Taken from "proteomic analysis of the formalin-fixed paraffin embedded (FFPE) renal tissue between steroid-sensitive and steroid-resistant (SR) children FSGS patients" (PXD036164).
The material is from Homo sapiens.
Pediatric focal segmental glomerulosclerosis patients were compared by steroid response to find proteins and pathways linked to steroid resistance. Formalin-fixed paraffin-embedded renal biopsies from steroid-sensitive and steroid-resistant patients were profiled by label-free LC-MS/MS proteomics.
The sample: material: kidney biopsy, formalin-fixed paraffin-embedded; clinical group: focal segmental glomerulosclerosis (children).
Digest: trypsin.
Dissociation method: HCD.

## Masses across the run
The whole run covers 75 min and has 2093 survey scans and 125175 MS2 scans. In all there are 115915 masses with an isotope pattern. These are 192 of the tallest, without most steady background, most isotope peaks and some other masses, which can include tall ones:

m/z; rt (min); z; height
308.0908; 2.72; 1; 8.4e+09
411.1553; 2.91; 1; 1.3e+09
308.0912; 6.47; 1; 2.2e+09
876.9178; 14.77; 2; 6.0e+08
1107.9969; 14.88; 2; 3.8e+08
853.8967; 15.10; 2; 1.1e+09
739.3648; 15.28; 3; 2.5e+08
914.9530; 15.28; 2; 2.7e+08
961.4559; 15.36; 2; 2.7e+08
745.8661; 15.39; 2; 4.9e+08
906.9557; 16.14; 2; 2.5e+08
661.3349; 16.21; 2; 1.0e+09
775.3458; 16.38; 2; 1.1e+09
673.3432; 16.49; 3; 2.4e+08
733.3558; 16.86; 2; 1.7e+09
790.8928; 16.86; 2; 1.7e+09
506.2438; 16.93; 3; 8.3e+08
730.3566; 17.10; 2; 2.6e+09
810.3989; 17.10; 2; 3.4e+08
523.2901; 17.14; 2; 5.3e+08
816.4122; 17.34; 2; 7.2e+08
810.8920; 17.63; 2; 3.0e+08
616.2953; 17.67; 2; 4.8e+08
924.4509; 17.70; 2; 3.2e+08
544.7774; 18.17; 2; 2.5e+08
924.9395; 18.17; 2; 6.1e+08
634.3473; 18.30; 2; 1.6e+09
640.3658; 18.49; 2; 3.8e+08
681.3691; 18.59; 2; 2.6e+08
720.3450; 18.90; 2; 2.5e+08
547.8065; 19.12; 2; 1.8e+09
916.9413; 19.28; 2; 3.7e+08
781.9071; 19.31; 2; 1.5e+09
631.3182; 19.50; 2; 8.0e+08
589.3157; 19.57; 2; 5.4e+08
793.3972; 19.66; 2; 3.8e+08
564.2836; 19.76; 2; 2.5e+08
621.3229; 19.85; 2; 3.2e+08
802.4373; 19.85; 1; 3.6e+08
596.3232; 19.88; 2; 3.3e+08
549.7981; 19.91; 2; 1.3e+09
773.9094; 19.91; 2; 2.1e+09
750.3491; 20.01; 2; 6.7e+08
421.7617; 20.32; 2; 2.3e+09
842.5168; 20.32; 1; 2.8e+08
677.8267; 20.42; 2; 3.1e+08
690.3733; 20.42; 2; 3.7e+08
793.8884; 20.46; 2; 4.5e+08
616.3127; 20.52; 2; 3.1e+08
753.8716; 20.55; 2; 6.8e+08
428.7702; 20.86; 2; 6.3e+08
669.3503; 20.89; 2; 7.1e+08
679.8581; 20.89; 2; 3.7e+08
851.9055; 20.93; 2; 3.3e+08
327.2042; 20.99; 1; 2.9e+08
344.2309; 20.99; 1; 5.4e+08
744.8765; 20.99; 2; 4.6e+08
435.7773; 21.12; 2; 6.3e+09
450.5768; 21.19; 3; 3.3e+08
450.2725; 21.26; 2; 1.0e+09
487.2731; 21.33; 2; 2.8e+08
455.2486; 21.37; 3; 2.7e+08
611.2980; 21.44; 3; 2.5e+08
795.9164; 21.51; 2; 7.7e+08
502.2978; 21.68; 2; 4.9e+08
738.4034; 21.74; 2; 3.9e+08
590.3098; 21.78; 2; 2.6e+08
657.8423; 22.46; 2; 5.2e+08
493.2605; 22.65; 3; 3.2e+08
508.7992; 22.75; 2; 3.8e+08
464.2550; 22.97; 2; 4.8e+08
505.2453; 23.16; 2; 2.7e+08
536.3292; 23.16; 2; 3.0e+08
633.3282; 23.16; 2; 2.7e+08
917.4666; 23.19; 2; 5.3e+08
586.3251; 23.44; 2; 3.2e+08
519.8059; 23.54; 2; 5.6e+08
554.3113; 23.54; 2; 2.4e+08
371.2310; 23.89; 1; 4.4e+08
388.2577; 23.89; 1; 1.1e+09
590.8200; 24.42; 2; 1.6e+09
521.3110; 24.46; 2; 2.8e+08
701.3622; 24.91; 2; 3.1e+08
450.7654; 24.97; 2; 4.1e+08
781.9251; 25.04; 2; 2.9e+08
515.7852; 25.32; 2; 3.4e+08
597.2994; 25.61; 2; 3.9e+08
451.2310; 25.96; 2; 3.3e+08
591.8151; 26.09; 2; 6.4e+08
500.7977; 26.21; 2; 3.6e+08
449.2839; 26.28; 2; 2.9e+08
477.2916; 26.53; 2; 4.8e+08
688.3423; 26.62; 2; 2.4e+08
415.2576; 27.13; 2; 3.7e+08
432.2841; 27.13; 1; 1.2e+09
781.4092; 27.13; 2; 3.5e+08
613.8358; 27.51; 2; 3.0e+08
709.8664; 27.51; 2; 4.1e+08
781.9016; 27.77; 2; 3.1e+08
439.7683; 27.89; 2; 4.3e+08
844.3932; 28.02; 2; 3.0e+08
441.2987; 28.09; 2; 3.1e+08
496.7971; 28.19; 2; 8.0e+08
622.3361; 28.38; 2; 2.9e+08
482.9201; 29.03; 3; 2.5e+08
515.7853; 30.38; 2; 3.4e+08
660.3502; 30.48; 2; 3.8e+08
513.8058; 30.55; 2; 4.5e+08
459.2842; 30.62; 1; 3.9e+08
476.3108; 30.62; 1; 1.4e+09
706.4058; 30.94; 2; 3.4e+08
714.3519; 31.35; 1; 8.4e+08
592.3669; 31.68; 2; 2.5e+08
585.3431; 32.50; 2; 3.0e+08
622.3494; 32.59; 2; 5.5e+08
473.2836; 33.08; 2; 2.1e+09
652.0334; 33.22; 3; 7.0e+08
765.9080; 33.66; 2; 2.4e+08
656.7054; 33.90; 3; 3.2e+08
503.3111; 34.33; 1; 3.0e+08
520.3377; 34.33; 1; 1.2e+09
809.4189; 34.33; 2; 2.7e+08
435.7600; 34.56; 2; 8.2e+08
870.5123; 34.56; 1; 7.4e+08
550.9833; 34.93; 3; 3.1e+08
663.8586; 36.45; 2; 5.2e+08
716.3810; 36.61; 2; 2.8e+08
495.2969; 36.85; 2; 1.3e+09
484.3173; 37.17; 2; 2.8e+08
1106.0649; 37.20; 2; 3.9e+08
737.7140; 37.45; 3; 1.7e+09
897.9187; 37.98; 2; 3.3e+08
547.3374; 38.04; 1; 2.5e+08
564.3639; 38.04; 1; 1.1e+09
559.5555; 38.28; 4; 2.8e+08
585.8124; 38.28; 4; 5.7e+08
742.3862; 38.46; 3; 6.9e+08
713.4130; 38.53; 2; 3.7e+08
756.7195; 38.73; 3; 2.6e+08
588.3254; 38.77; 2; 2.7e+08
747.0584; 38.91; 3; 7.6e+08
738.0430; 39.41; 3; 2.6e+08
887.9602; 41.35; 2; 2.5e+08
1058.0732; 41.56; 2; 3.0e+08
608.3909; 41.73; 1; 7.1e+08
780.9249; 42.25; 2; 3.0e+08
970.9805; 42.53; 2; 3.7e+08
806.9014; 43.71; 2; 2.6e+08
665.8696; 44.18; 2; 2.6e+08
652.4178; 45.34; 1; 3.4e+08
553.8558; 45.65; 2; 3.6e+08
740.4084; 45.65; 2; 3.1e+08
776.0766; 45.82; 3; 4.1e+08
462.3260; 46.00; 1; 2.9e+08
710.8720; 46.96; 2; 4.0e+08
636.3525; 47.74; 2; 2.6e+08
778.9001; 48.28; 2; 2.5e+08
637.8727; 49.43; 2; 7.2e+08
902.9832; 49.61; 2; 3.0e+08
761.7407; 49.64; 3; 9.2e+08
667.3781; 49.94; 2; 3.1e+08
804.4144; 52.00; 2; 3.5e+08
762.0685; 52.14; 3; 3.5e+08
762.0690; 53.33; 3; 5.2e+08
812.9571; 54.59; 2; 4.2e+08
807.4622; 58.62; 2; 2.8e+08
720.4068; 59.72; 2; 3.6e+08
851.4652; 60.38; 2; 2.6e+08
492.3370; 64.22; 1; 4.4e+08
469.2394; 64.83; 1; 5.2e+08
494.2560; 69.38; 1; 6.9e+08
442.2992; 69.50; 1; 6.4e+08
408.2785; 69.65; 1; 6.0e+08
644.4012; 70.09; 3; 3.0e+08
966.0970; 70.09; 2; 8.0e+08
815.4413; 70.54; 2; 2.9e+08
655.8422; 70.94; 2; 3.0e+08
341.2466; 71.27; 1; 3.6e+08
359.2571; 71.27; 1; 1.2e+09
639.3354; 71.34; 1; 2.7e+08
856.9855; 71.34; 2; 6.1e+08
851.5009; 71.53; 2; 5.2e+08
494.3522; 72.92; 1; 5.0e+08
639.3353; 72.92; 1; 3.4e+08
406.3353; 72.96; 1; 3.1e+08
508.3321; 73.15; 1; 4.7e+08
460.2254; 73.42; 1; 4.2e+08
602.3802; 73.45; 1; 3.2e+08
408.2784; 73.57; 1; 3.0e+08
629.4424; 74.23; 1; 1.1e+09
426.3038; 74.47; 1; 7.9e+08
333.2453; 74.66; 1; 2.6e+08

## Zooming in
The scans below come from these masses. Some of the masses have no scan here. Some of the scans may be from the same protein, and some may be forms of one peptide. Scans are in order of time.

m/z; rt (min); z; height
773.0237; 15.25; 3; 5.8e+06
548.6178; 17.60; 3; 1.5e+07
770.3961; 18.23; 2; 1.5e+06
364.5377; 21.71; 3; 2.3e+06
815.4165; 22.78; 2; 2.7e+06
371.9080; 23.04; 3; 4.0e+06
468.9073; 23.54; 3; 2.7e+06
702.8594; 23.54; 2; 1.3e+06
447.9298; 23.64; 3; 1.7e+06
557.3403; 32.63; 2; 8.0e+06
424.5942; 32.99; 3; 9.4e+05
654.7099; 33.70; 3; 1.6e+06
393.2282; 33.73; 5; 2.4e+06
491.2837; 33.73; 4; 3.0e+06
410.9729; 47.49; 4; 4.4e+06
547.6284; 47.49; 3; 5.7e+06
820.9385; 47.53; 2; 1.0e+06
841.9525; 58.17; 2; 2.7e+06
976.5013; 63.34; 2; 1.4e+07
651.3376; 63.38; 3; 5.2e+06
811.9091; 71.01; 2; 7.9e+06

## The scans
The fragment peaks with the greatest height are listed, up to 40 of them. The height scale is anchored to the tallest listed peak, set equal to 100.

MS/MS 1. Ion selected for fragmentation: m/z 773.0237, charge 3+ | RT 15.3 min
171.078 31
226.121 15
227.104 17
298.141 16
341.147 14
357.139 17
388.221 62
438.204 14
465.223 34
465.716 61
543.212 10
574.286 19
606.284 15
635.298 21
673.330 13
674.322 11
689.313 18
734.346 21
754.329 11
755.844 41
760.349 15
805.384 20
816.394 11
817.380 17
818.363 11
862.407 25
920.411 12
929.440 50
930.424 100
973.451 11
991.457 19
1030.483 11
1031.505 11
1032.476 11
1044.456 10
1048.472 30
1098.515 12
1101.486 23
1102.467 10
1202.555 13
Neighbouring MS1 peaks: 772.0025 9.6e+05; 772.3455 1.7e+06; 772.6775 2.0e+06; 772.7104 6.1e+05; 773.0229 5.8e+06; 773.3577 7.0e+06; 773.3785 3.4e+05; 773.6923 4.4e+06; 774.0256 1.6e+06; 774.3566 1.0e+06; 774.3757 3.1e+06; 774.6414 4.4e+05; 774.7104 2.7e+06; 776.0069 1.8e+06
Match: [+57.0215]-DYLAFHPFDTGM[+15.9949]TLGQGMSR
Assignment confidence: 0.15
Close rivals: DYLAFH[+57.0215]PFDTGM[+15.9949]TLGQGMSR (prob. 0.10); another sequence or form (prob. 0.75)
Annotated peaks, assuming the first: y6 635.30; y18 2+ 991.46; b8-H2O 1030.48; b8 1048.47

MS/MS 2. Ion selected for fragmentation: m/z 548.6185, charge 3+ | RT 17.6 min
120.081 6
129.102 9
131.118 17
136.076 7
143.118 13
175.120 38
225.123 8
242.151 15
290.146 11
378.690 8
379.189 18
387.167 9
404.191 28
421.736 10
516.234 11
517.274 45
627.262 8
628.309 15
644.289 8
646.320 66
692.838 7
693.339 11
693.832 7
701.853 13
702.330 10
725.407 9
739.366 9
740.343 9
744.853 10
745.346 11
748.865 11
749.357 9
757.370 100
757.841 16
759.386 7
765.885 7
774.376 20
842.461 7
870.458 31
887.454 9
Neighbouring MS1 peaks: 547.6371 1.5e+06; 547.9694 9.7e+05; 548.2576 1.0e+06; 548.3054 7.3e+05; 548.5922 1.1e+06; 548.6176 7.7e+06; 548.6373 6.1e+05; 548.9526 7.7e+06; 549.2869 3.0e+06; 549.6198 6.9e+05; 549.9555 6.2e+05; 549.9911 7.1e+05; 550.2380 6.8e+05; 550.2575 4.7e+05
Match: LQEK[+14.0157]EDLQELNDR
Assignment confidence: 0.45
Close rivals: LQE[+14.0157]KEDLQELNDR (prob. 0.15); LQEKE[+14.0157]DLQELNDR (prob. 0.15); LQEKED[+14.0157]LQELNDR (prob. 0.10)
Annotated peaks, assuming the first: y1 175.12; b2-NH3 225.12; b2 242.15; y2 290.15; y6-H2O 2+ 378.69; b6 2+ 379.19; y3-NH3 387.17; y3 404.19; int. EK[+14.0157]ED 516.23; y4 517.27; y5-H2O 628.31; y5 646.32; y11-H2O 2+ 692.84; y11-NH3 2+ 693.34; y11 2+ 701.85; b6-H2O 739.37; b6-NH3 740.34; b6 757.37; y12 2+ 765.89; y6 774.38; a7 842.46; b7 870.46; y7 887.45

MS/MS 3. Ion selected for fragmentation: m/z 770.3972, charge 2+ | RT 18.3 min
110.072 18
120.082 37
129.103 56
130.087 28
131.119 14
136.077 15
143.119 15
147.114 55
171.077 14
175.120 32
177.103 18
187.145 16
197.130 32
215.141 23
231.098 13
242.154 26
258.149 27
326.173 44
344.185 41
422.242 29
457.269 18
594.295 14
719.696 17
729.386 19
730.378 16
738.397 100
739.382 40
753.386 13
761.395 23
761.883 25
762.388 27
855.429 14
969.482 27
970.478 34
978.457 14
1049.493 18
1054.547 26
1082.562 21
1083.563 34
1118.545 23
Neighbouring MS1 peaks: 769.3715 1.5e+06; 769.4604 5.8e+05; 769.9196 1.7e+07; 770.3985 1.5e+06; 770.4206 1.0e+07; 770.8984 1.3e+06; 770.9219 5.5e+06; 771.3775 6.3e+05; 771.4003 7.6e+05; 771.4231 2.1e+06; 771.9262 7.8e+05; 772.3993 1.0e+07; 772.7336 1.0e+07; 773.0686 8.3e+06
Match: LQTM[+15.9949]K[+14.0157]EELDFQK
Assignment confidence: 0.25
Close rivals: LQTM[+15.9949]KE[+14.0157]ELDFQK (prob. 0.10); another sequence or form (prob. 0.65)
Annotated peaks, assuming the first: immonium F 120.08; y1-H2O 129.10; y1-NH3 130.09; y1 147.11; b2 242.15; y2-NH3 258.15; b3-NH3 326.17; y3 422.24; precursor-CH4SO 2+ 738.40; b6 761.40; precursor-NH3 2+ 761.88; precursor-NH3 2+ M+1 762.39; b9-CH4SO 1054.55; b9 1118.55

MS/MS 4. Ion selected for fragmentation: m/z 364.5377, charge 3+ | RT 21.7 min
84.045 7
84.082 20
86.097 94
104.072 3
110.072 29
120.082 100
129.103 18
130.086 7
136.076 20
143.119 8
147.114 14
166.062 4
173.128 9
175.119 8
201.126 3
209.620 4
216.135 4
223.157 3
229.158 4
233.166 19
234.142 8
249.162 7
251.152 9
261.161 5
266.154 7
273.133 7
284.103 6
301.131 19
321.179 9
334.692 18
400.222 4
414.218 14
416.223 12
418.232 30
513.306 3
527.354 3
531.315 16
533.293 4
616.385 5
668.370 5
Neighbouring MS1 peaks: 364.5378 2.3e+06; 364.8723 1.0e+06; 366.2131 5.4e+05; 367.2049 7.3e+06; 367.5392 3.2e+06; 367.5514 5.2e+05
Match: FIYHLPSSK
Assignment confidence: 0.99
Annotated peaks: immonium K-NH3 84.08; immonium L/I 86.10; immonium H 110.07; immonium F 120.08; y1-H2O 129.10; y1-NH3 130.09; immonium Y 136.08; y1 147.11; y4 2+ 209.62; y2-H2O 216.14; int. HL-CO 223.16; a2 233.17; y2 234.14; int. HL 251.15; b2 261.16; int. YH 301.13; y3 321.18; y6 2+ 334.69; y4-H2O 400.22; int. IYH 414.22; y7 2+ 416.22; y4 418.23; y5-H2O 513.31; y5 531.32; y6 668.37

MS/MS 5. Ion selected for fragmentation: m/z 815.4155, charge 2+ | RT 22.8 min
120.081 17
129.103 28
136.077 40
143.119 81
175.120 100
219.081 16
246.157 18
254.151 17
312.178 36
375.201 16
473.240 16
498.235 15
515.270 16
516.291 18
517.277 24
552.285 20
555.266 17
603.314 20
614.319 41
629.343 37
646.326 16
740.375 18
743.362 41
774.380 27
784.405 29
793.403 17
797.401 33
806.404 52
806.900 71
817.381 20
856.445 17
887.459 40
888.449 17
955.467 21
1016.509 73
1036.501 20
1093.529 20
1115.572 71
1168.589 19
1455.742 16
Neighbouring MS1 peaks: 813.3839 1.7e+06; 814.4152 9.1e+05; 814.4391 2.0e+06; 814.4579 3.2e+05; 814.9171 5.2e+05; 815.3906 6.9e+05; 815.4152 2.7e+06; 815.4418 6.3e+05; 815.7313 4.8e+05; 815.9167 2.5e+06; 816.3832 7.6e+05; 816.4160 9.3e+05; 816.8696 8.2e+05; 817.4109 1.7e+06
Match: LQEKEDLQELNDR
Assignment confidence: 0.75
Close rivals: LQEKDELQELNDR (prob. 0.15)
Annotated peaks, assuming the first: y1 175.12; y4 517.28; y5 646.33; b6 743.36; y6 774.38; precursor-H2O 2+ 806.40; precursor-NH3 2+ 806.90; b7 856.45; y7 887.46

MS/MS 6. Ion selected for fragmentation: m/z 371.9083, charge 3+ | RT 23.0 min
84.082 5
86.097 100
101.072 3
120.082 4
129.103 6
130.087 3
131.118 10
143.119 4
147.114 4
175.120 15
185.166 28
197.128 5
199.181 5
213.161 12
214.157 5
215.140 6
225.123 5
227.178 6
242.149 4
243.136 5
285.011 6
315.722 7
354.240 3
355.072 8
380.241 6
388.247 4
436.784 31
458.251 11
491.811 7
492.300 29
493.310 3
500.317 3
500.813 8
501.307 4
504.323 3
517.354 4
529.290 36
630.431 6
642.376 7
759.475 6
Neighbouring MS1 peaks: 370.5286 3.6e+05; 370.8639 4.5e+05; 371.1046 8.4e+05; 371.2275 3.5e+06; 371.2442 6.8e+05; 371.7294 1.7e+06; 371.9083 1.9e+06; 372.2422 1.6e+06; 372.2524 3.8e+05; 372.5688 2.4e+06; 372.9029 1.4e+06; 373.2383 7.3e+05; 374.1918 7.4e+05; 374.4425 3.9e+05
Match: LQLELSK[+28.0313]VR
Assignment confidence: 0.85
Close rivals: another sequence or form (prob. 0.15)
Annotated peaks: immonium L/I 86.10; immonium Q 101.07; y1 175.12; a2 214.16; int. LE-CO 215.14; b2-NH3 225.12; b2 242.15; int. LE 243.14; y5 2+ 315.72; y6 2+ 380.24; y7 2+ 436.78; y8-H2O 2+ 491.81; y8-NH3 2+ 492.30; y4-NH3 500.32; y8 2+ 500.81; y5 630.43; y6 759.48

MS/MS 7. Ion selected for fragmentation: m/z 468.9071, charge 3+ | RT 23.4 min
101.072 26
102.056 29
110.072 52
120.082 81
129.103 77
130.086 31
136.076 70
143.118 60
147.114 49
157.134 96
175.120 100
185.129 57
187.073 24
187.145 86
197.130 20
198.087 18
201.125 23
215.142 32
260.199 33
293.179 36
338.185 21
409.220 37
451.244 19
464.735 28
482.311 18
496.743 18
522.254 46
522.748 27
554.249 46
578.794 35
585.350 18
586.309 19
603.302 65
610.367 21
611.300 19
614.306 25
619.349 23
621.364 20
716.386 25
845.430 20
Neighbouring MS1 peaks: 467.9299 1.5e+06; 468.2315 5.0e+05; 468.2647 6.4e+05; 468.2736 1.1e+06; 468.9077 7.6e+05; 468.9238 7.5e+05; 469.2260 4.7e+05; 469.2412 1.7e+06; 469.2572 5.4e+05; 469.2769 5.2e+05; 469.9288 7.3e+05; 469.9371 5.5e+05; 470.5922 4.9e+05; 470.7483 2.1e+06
Match: LALDM[+15.9949]EIH[+57.0215]AYR
Assignment confidence: 0.90
Annotated peaks: immonium E 102.06; immonium H 110.07; immonium Y 136.08; a2 157.13; y1 175.12; b2 185.13; y2 338.19; y3 409.22; y8-CH4SO 2+ 522.25; y8 2+ 554.25; y4 603.30; y5 716.39; y6 845.43

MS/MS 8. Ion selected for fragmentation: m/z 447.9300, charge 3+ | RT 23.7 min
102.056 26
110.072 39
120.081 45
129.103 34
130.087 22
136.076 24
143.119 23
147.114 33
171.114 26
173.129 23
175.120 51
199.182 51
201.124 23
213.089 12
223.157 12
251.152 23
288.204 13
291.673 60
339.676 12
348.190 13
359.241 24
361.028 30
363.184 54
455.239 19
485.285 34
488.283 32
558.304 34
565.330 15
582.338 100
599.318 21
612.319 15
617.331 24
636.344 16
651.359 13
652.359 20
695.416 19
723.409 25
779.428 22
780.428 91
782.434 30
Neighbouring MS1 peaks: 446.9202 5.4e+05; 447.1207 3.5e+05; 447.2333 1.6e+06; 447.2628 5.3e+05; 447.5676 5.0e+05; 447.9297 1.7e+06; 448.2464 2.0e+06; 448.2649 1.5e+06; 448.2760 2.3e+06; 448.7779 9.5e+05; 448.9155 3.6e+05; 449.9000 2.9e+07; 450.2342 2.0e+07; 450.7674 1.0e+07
Match: LIPDSIGK[+14.0157]DIEK
Assignment confidence: 0.20
Close rivals: LIPDSIGKDIE[+14.0157]K (prob. 0.05); LIPDSIGKD[+14.0157]IEK (prob. 0.05); LIPD[+14.0157]SIGKDIEK (prob. 0.05); another sequence or form (prob. 0.65)
Annotated peaks, assuming the first: immonium E 102.06; y1-H2O 129.10; y1-NH3 130.09; y1 147.11; a2 199.18; y10 2+ 558.30

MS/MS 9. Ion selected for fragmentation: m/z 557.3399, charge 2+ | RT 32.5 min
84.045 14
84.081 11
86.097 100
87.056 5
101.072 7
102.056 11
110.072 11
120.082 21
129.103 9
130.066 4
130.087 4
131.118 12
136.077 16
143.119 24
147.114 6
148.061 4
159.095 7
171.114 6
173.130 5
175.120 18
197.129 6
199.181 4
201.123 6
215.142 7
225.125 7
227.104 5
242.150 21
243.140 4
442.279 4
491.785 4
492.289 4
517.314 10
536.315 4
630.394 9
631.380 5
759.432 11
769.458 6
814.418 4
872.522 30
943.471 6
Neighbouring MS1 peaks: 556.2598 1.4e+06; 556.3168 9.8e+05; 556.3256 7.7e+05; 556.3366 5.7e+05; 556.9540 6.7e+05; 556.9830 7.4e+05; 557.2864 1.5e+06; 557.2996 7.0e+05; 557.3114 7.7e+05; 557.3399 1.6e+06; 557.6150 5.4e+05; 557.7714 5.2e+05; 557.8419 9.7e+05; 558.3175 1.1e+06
Match: LQLELSK[+27.9949]VR
Assignment confidence: 0.85
Close rivals: another sequence or form (prob. 0.15)
Annotated peaks: immonium E-H2O 84.05; immonium L/I 86.10; immonium Q 101.07; immonium E 102.06; int. LS-CO 173.13; y1 175.12; int. LS 201.12; b2-NH3 225.13; b2 242.15; y8-H2O 2+ 491.79; y8-H2O 2+ M+1 492.29; y4 517.31; y5 630.39; y6 759.43; y7 872.52

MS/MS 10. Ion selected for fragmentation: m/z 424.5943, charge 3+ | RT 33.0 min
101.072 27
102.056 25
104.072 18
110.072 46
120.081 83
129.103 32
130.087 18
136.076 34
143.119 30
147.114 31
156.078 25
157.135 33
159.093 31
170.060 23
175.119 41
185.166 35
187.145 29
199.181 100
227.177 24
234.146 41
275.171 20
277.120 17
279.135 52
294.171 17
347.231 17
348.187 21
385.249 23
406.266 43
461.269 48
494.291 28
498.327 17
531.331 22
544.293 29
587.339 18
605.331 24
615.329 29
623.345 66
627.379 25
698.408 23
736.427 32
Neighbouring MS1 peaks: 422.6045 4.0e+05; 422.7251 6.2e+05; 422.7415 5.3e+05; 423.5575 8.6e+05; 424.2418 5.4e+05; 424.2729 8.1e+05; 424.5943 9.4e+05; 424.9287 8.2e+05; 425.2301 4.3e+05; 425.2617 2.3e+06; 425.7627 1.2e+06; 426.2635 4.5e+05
Match: LK[+28.0313]DLEALLNSK
Assignment confidence: 0.85
Close rivals: another sequence or form (prob. 0.15)
Annotated peaks: immonium E 102.06; y1-H2O 129.10; y1-NH3 130.09; y1 147.11; y2 234.15; y3 348.19; b3 385.25; y4 461.27; b4 498.33; b5 627.38; b6 698.41

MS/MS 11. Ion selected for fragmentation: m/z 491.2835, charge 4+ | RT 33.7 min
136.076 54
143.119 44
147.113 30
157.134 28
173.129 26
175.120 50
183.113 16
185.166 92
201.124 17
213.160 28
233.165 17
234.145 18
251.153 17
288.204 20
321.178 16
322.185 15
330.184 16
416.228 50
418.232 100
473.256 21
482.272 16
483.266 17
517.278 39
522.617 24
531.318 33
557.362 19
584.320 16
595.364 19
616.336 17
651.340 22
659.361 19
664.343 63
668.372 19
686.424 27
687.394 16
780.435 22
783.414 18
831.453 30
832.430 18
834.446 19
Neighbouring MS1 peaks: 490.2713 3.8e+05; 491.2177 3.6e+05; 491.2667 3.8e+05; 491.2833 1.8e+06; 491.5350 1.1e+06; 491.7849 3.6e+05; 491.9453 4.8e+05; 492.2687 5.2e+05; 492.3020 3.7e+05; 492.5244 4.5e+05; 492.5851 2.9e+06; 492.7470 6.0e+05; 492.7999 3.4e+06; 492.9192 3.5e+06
Relative to scan 4, the neutral mass is about 870.51 Da heavier. Recurring here: that scan's y1, y2, y3, y4, y5, y6 and y7 2+.
Match: LVALHTVHFIYHLPSSK
Assignment confidence: 0.99
Annotated peaks: immonium Y 136.08; y1 147.11; int. TV-CO 173.13; int. TV-H2O 183.11; a2 185.17; int. TV 201.12; b2 213.16; y2 234.15; int. LH 251.15; y3 321.18; int. ALH 322.19; y7 2+ 416.23; y4 418.23; y13 3+ 522.62; y5 531.32; y6-NH3 651.34; y6 668.37; y13 2+ 783.41; y14-NH3 2+ 831.45

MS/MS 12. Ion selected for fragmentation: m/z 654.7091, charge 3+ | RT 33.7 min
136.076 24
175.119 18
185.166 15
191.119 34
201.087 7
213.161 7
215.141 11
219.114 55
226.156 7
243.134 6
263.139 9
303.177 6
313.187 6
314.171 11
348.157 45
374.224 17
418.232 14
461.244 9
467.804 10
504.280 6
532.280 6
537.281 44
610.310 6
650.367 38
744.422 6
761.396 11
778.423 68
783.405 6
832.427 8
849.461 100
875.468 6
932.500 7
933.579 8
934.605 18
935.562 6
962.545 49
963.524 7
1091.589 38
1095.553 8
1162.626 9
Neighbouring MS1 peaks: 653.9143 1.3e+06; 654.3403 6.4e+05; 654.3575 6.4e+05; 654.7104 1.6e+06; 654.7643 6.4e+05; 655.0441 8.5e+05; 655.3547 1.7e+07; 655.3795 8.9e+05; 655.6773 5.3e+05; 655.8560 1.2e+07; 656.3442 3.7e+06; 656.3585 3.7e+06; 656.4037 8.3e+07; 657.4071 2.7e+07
The same neutral mass as scan 11, in a different charge state and at about the same time. The peaks in common include that scan's b2, y4 and y13 2+.
Match: LVALHTVHFIYHLPSSK
Assignment confidence: 0.90
Annotated peaks: immonium Y 136.08; a2 185.17; b2 213.16; y4 418.23; y6-H2O 650.37; y13 2+ 783.41; y15 2+ 875.47; y9 1091.59
Another precursor seems to contribute: FAELAQIYAQR, 2+, precursor 655.35. Ions: y1 175.12; b2 219.11; y2 303.18; b3 348.16; b5 532.28; y4 537.28; y6 778.42; y7 849.46; y8 962.55; y10 1162.63

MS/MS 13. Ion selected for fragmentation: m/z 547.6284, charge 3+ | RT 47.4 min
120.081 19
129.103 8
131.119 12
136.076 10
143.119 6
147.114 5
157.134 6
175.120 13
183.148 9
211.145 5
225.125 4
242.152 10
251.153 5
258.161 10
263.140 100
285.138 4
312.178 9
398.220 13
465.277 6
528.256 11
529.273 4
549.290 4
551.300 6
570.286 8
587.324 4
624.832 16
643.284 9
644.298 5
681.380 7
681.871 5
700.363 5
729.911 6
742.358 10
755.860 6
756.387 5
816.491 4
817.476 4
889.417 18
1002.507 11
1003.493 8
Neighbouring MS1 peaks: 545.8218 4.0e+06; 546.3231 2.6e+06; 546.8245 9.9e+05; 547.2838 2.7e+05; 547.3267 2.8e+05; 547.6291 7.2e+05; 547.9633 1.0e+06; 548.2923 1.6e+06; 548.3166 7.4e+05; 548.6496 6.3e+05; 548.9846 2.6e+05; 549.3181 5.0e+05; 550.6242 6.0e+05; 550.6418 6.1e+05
Match: LQLFHLFVDSEHR
Assignment confidence: 0.99
Annotated peaks: immonium F 120.08; y1 175.12; b2-NH3 225.13; b2 242.15; y2 312.18; int. LFH 398.22; y4 528.26; y9 2+ 570.29; y5 643.28; y11 2+ 700.36; y6 742.36; y7 889.42; y8 1002.51

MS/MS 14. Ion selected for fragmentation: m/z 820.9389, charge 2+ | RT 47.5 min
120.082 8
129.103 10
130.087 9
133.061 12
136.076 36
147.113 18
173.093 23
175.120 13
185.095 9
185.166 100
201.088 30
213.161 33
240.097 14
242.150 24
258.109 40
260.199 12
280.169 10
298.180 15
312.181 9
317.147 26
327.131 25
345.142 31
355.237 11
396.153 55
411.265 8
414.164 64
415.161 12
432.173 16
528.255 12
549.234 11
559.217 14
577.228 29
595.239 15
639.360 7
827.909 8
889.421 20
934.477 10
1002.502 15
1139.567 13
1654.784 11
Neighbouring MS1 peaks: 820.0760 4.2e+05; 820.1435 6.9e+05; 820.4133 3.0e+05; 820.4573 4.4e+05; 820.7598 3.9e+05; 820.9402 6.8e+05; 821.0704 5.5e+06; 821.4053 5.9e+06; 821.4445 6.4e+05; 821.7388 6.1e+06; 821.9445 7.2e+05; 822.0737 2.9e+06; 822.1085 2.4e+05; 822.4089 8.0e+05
The same neutral mass as scan 13, at another charge and at about the same time. The peaks in common include scan 13's b2, y1, y2, y4, y7 and y8.
Match: LQLFHLFVDSEHR
Assignment confidence: 0.99
Annotated peaks: immonium F 120.08; y1 175.12; b2 242.15; y2 312.18; b3 355.24; y4 528.26; b5 639.36; y7 889.42; y8 1002.50; y9 1139.57

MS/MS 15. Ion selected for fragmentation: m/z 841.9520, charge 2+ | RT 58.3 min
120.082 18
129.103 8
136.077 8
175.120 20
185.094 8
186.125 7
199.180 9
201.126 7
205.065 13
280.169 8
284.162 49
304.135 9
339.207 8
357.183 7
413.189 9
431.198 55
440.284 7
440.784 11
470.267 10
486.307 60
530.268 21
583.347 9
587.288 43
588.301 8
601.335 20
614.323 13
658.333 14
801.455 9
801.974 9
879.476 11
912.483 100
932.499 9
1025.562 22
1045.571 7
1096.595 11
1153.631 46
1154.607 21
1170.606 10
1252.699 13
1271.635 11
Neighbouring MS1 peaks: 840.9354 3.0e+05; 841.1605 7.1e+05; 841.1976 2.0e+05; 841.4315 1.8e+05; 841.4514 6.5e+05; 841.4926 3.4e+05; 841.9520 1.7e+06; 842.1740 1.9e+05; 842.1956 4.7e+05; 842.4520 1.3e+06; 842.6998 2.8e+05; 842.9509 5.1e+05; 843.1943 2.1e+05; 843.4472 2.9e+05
Match: [+27.9949]-VVGM[+15.9949]VGALPVDDPTLR
Assignment confidence: 0.90
Annotated peaks: y1 175.12; int. GM[+15.9949] 205.07; b3 284.16; int. VGM[+15.9949] 304.14; int. GALP 339.21; b4-H2O 413.19; b4 431.20; y4 486.31; b5 530.27; b6 587.29; y5 601.34; b7 658.33; y8 912.48; y9 1025.56; y11 1153.63; y12 1252.70

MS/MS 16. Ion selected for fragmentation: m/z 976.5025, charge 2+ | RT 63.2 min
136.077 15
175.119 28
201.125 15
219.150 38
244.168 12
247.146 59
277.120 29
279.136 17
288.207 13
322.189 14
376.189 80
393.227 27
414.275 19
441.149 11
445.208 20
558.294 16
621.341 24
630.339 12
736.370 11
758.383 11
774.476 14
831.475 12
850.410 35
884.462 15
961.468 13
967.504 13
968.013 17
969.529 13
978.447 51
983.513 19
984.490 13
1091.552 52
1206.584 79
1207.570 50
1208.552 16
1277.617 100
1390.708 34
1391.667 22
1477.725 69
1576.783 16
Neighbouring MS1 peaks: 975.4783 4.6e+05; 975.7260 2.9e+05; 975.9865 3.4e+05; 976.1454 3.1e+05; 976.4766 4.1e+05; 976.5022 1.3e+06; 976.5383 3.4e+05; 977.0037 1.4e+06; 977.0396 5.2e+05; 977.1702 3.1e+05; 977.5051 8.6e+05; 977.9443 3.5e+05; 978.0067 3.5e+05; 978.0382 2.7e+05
Match: VFEVSLADLQNDEVAFR
Assignment confidence: 0.99
Annotated peaks: y1 175.12; int. SL 201.13; a2 219.15; b2 247.15; int. FE 277.12; y2 322.19; b3 376.19; y3 393.23; y5 621.34; y6 736.37; y7 850.41; precursor-H2O 2+ 967.50; precursor-H2O 2+ M+1 968.01; y9 1091.55; y10 1206.58; y11 1277.62; y12 1390.71; y13 1477.73; y14 1576.78

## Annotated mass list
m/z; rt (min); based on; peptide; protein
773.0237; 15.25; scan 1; [+57.0215]-DYLAFHPFDTGM[+15.9949]TLGQGMSR (only a guess); ITIH5, if the peptide is right
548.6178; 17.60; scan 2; LQEK[+14.0157]EDLQELNDR (site uncertain); LMNA
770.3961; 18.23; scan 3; LQTM[+15.9949]K[+14.0157]EELDFQK (only a guess); LMNA, if the peptide is right
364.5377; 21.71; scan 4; FIYHLPSSK; NAT8
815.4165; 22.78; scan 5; LQEKEDLQELNDR (uncertain); LMNA, if the peptide is right
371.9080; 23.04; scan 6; LQLELSK[+28.0313]VR; LMNA
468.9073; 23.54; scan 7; LALDM[+15.9949]EIH[+57.0215]AYR; LMNA
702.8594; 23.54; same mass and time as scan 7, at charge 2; LALDM[+15.9949]EIH[+57.0215]AYR; LMNA
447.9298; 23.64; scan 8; LIPDSIGK[+14.0157]DIEK (only a guess); RPS3A, if the peptide is right
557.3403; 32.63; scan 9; LQLELSK[+27.9949]VR; LMNA
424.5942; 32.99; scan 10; LK[+28.0313]DLEALLNSK; LMNA
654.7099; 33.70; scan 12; LVALHTVHFIYHLPSSK; NAT8
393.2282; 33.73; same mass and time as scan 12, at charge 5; LVALHTVHFIYHLPSSK; NAT8
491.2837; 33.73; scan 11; LVALHTVHFIYHLPSSK; NAT8
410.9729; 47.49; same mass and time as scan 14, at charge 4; LQLFHLFVDSEHR; NAT8
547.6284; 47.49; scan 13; LQLFHLFVDSEHR; NAT8
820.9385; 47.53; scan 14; LQLFHLFVDSEHR; NAT8
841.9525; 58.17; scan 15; [+27.9949]-VVGM[+15.9949]VGALPVDDPTLR; NAT8
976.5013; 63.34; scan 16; VFEVSLADLQNDEVAFR; RPS3A
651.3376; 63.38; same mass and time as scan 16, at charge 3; VFEVSLADLQNDEVAFR; RPS3A
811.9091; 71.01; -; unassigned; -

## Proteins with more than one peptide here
- Scans 2, 6, 7, 9 and 10: 4 peptides of Prelamin-A/C (LMNA, P02545). These scans cover residues 29-41, 102-110, 134-144 and 367-377 of its 664 residues. Scans 3 and 5 may belong here too.
- Scans 4, 11, 12, 13, 14 and 15: 4 peptides of N-acetyltransferase 8 (NAT8, Q9UHE5). These scans cover residues 118-133, 137-149 and 207-223 of its 227 residues.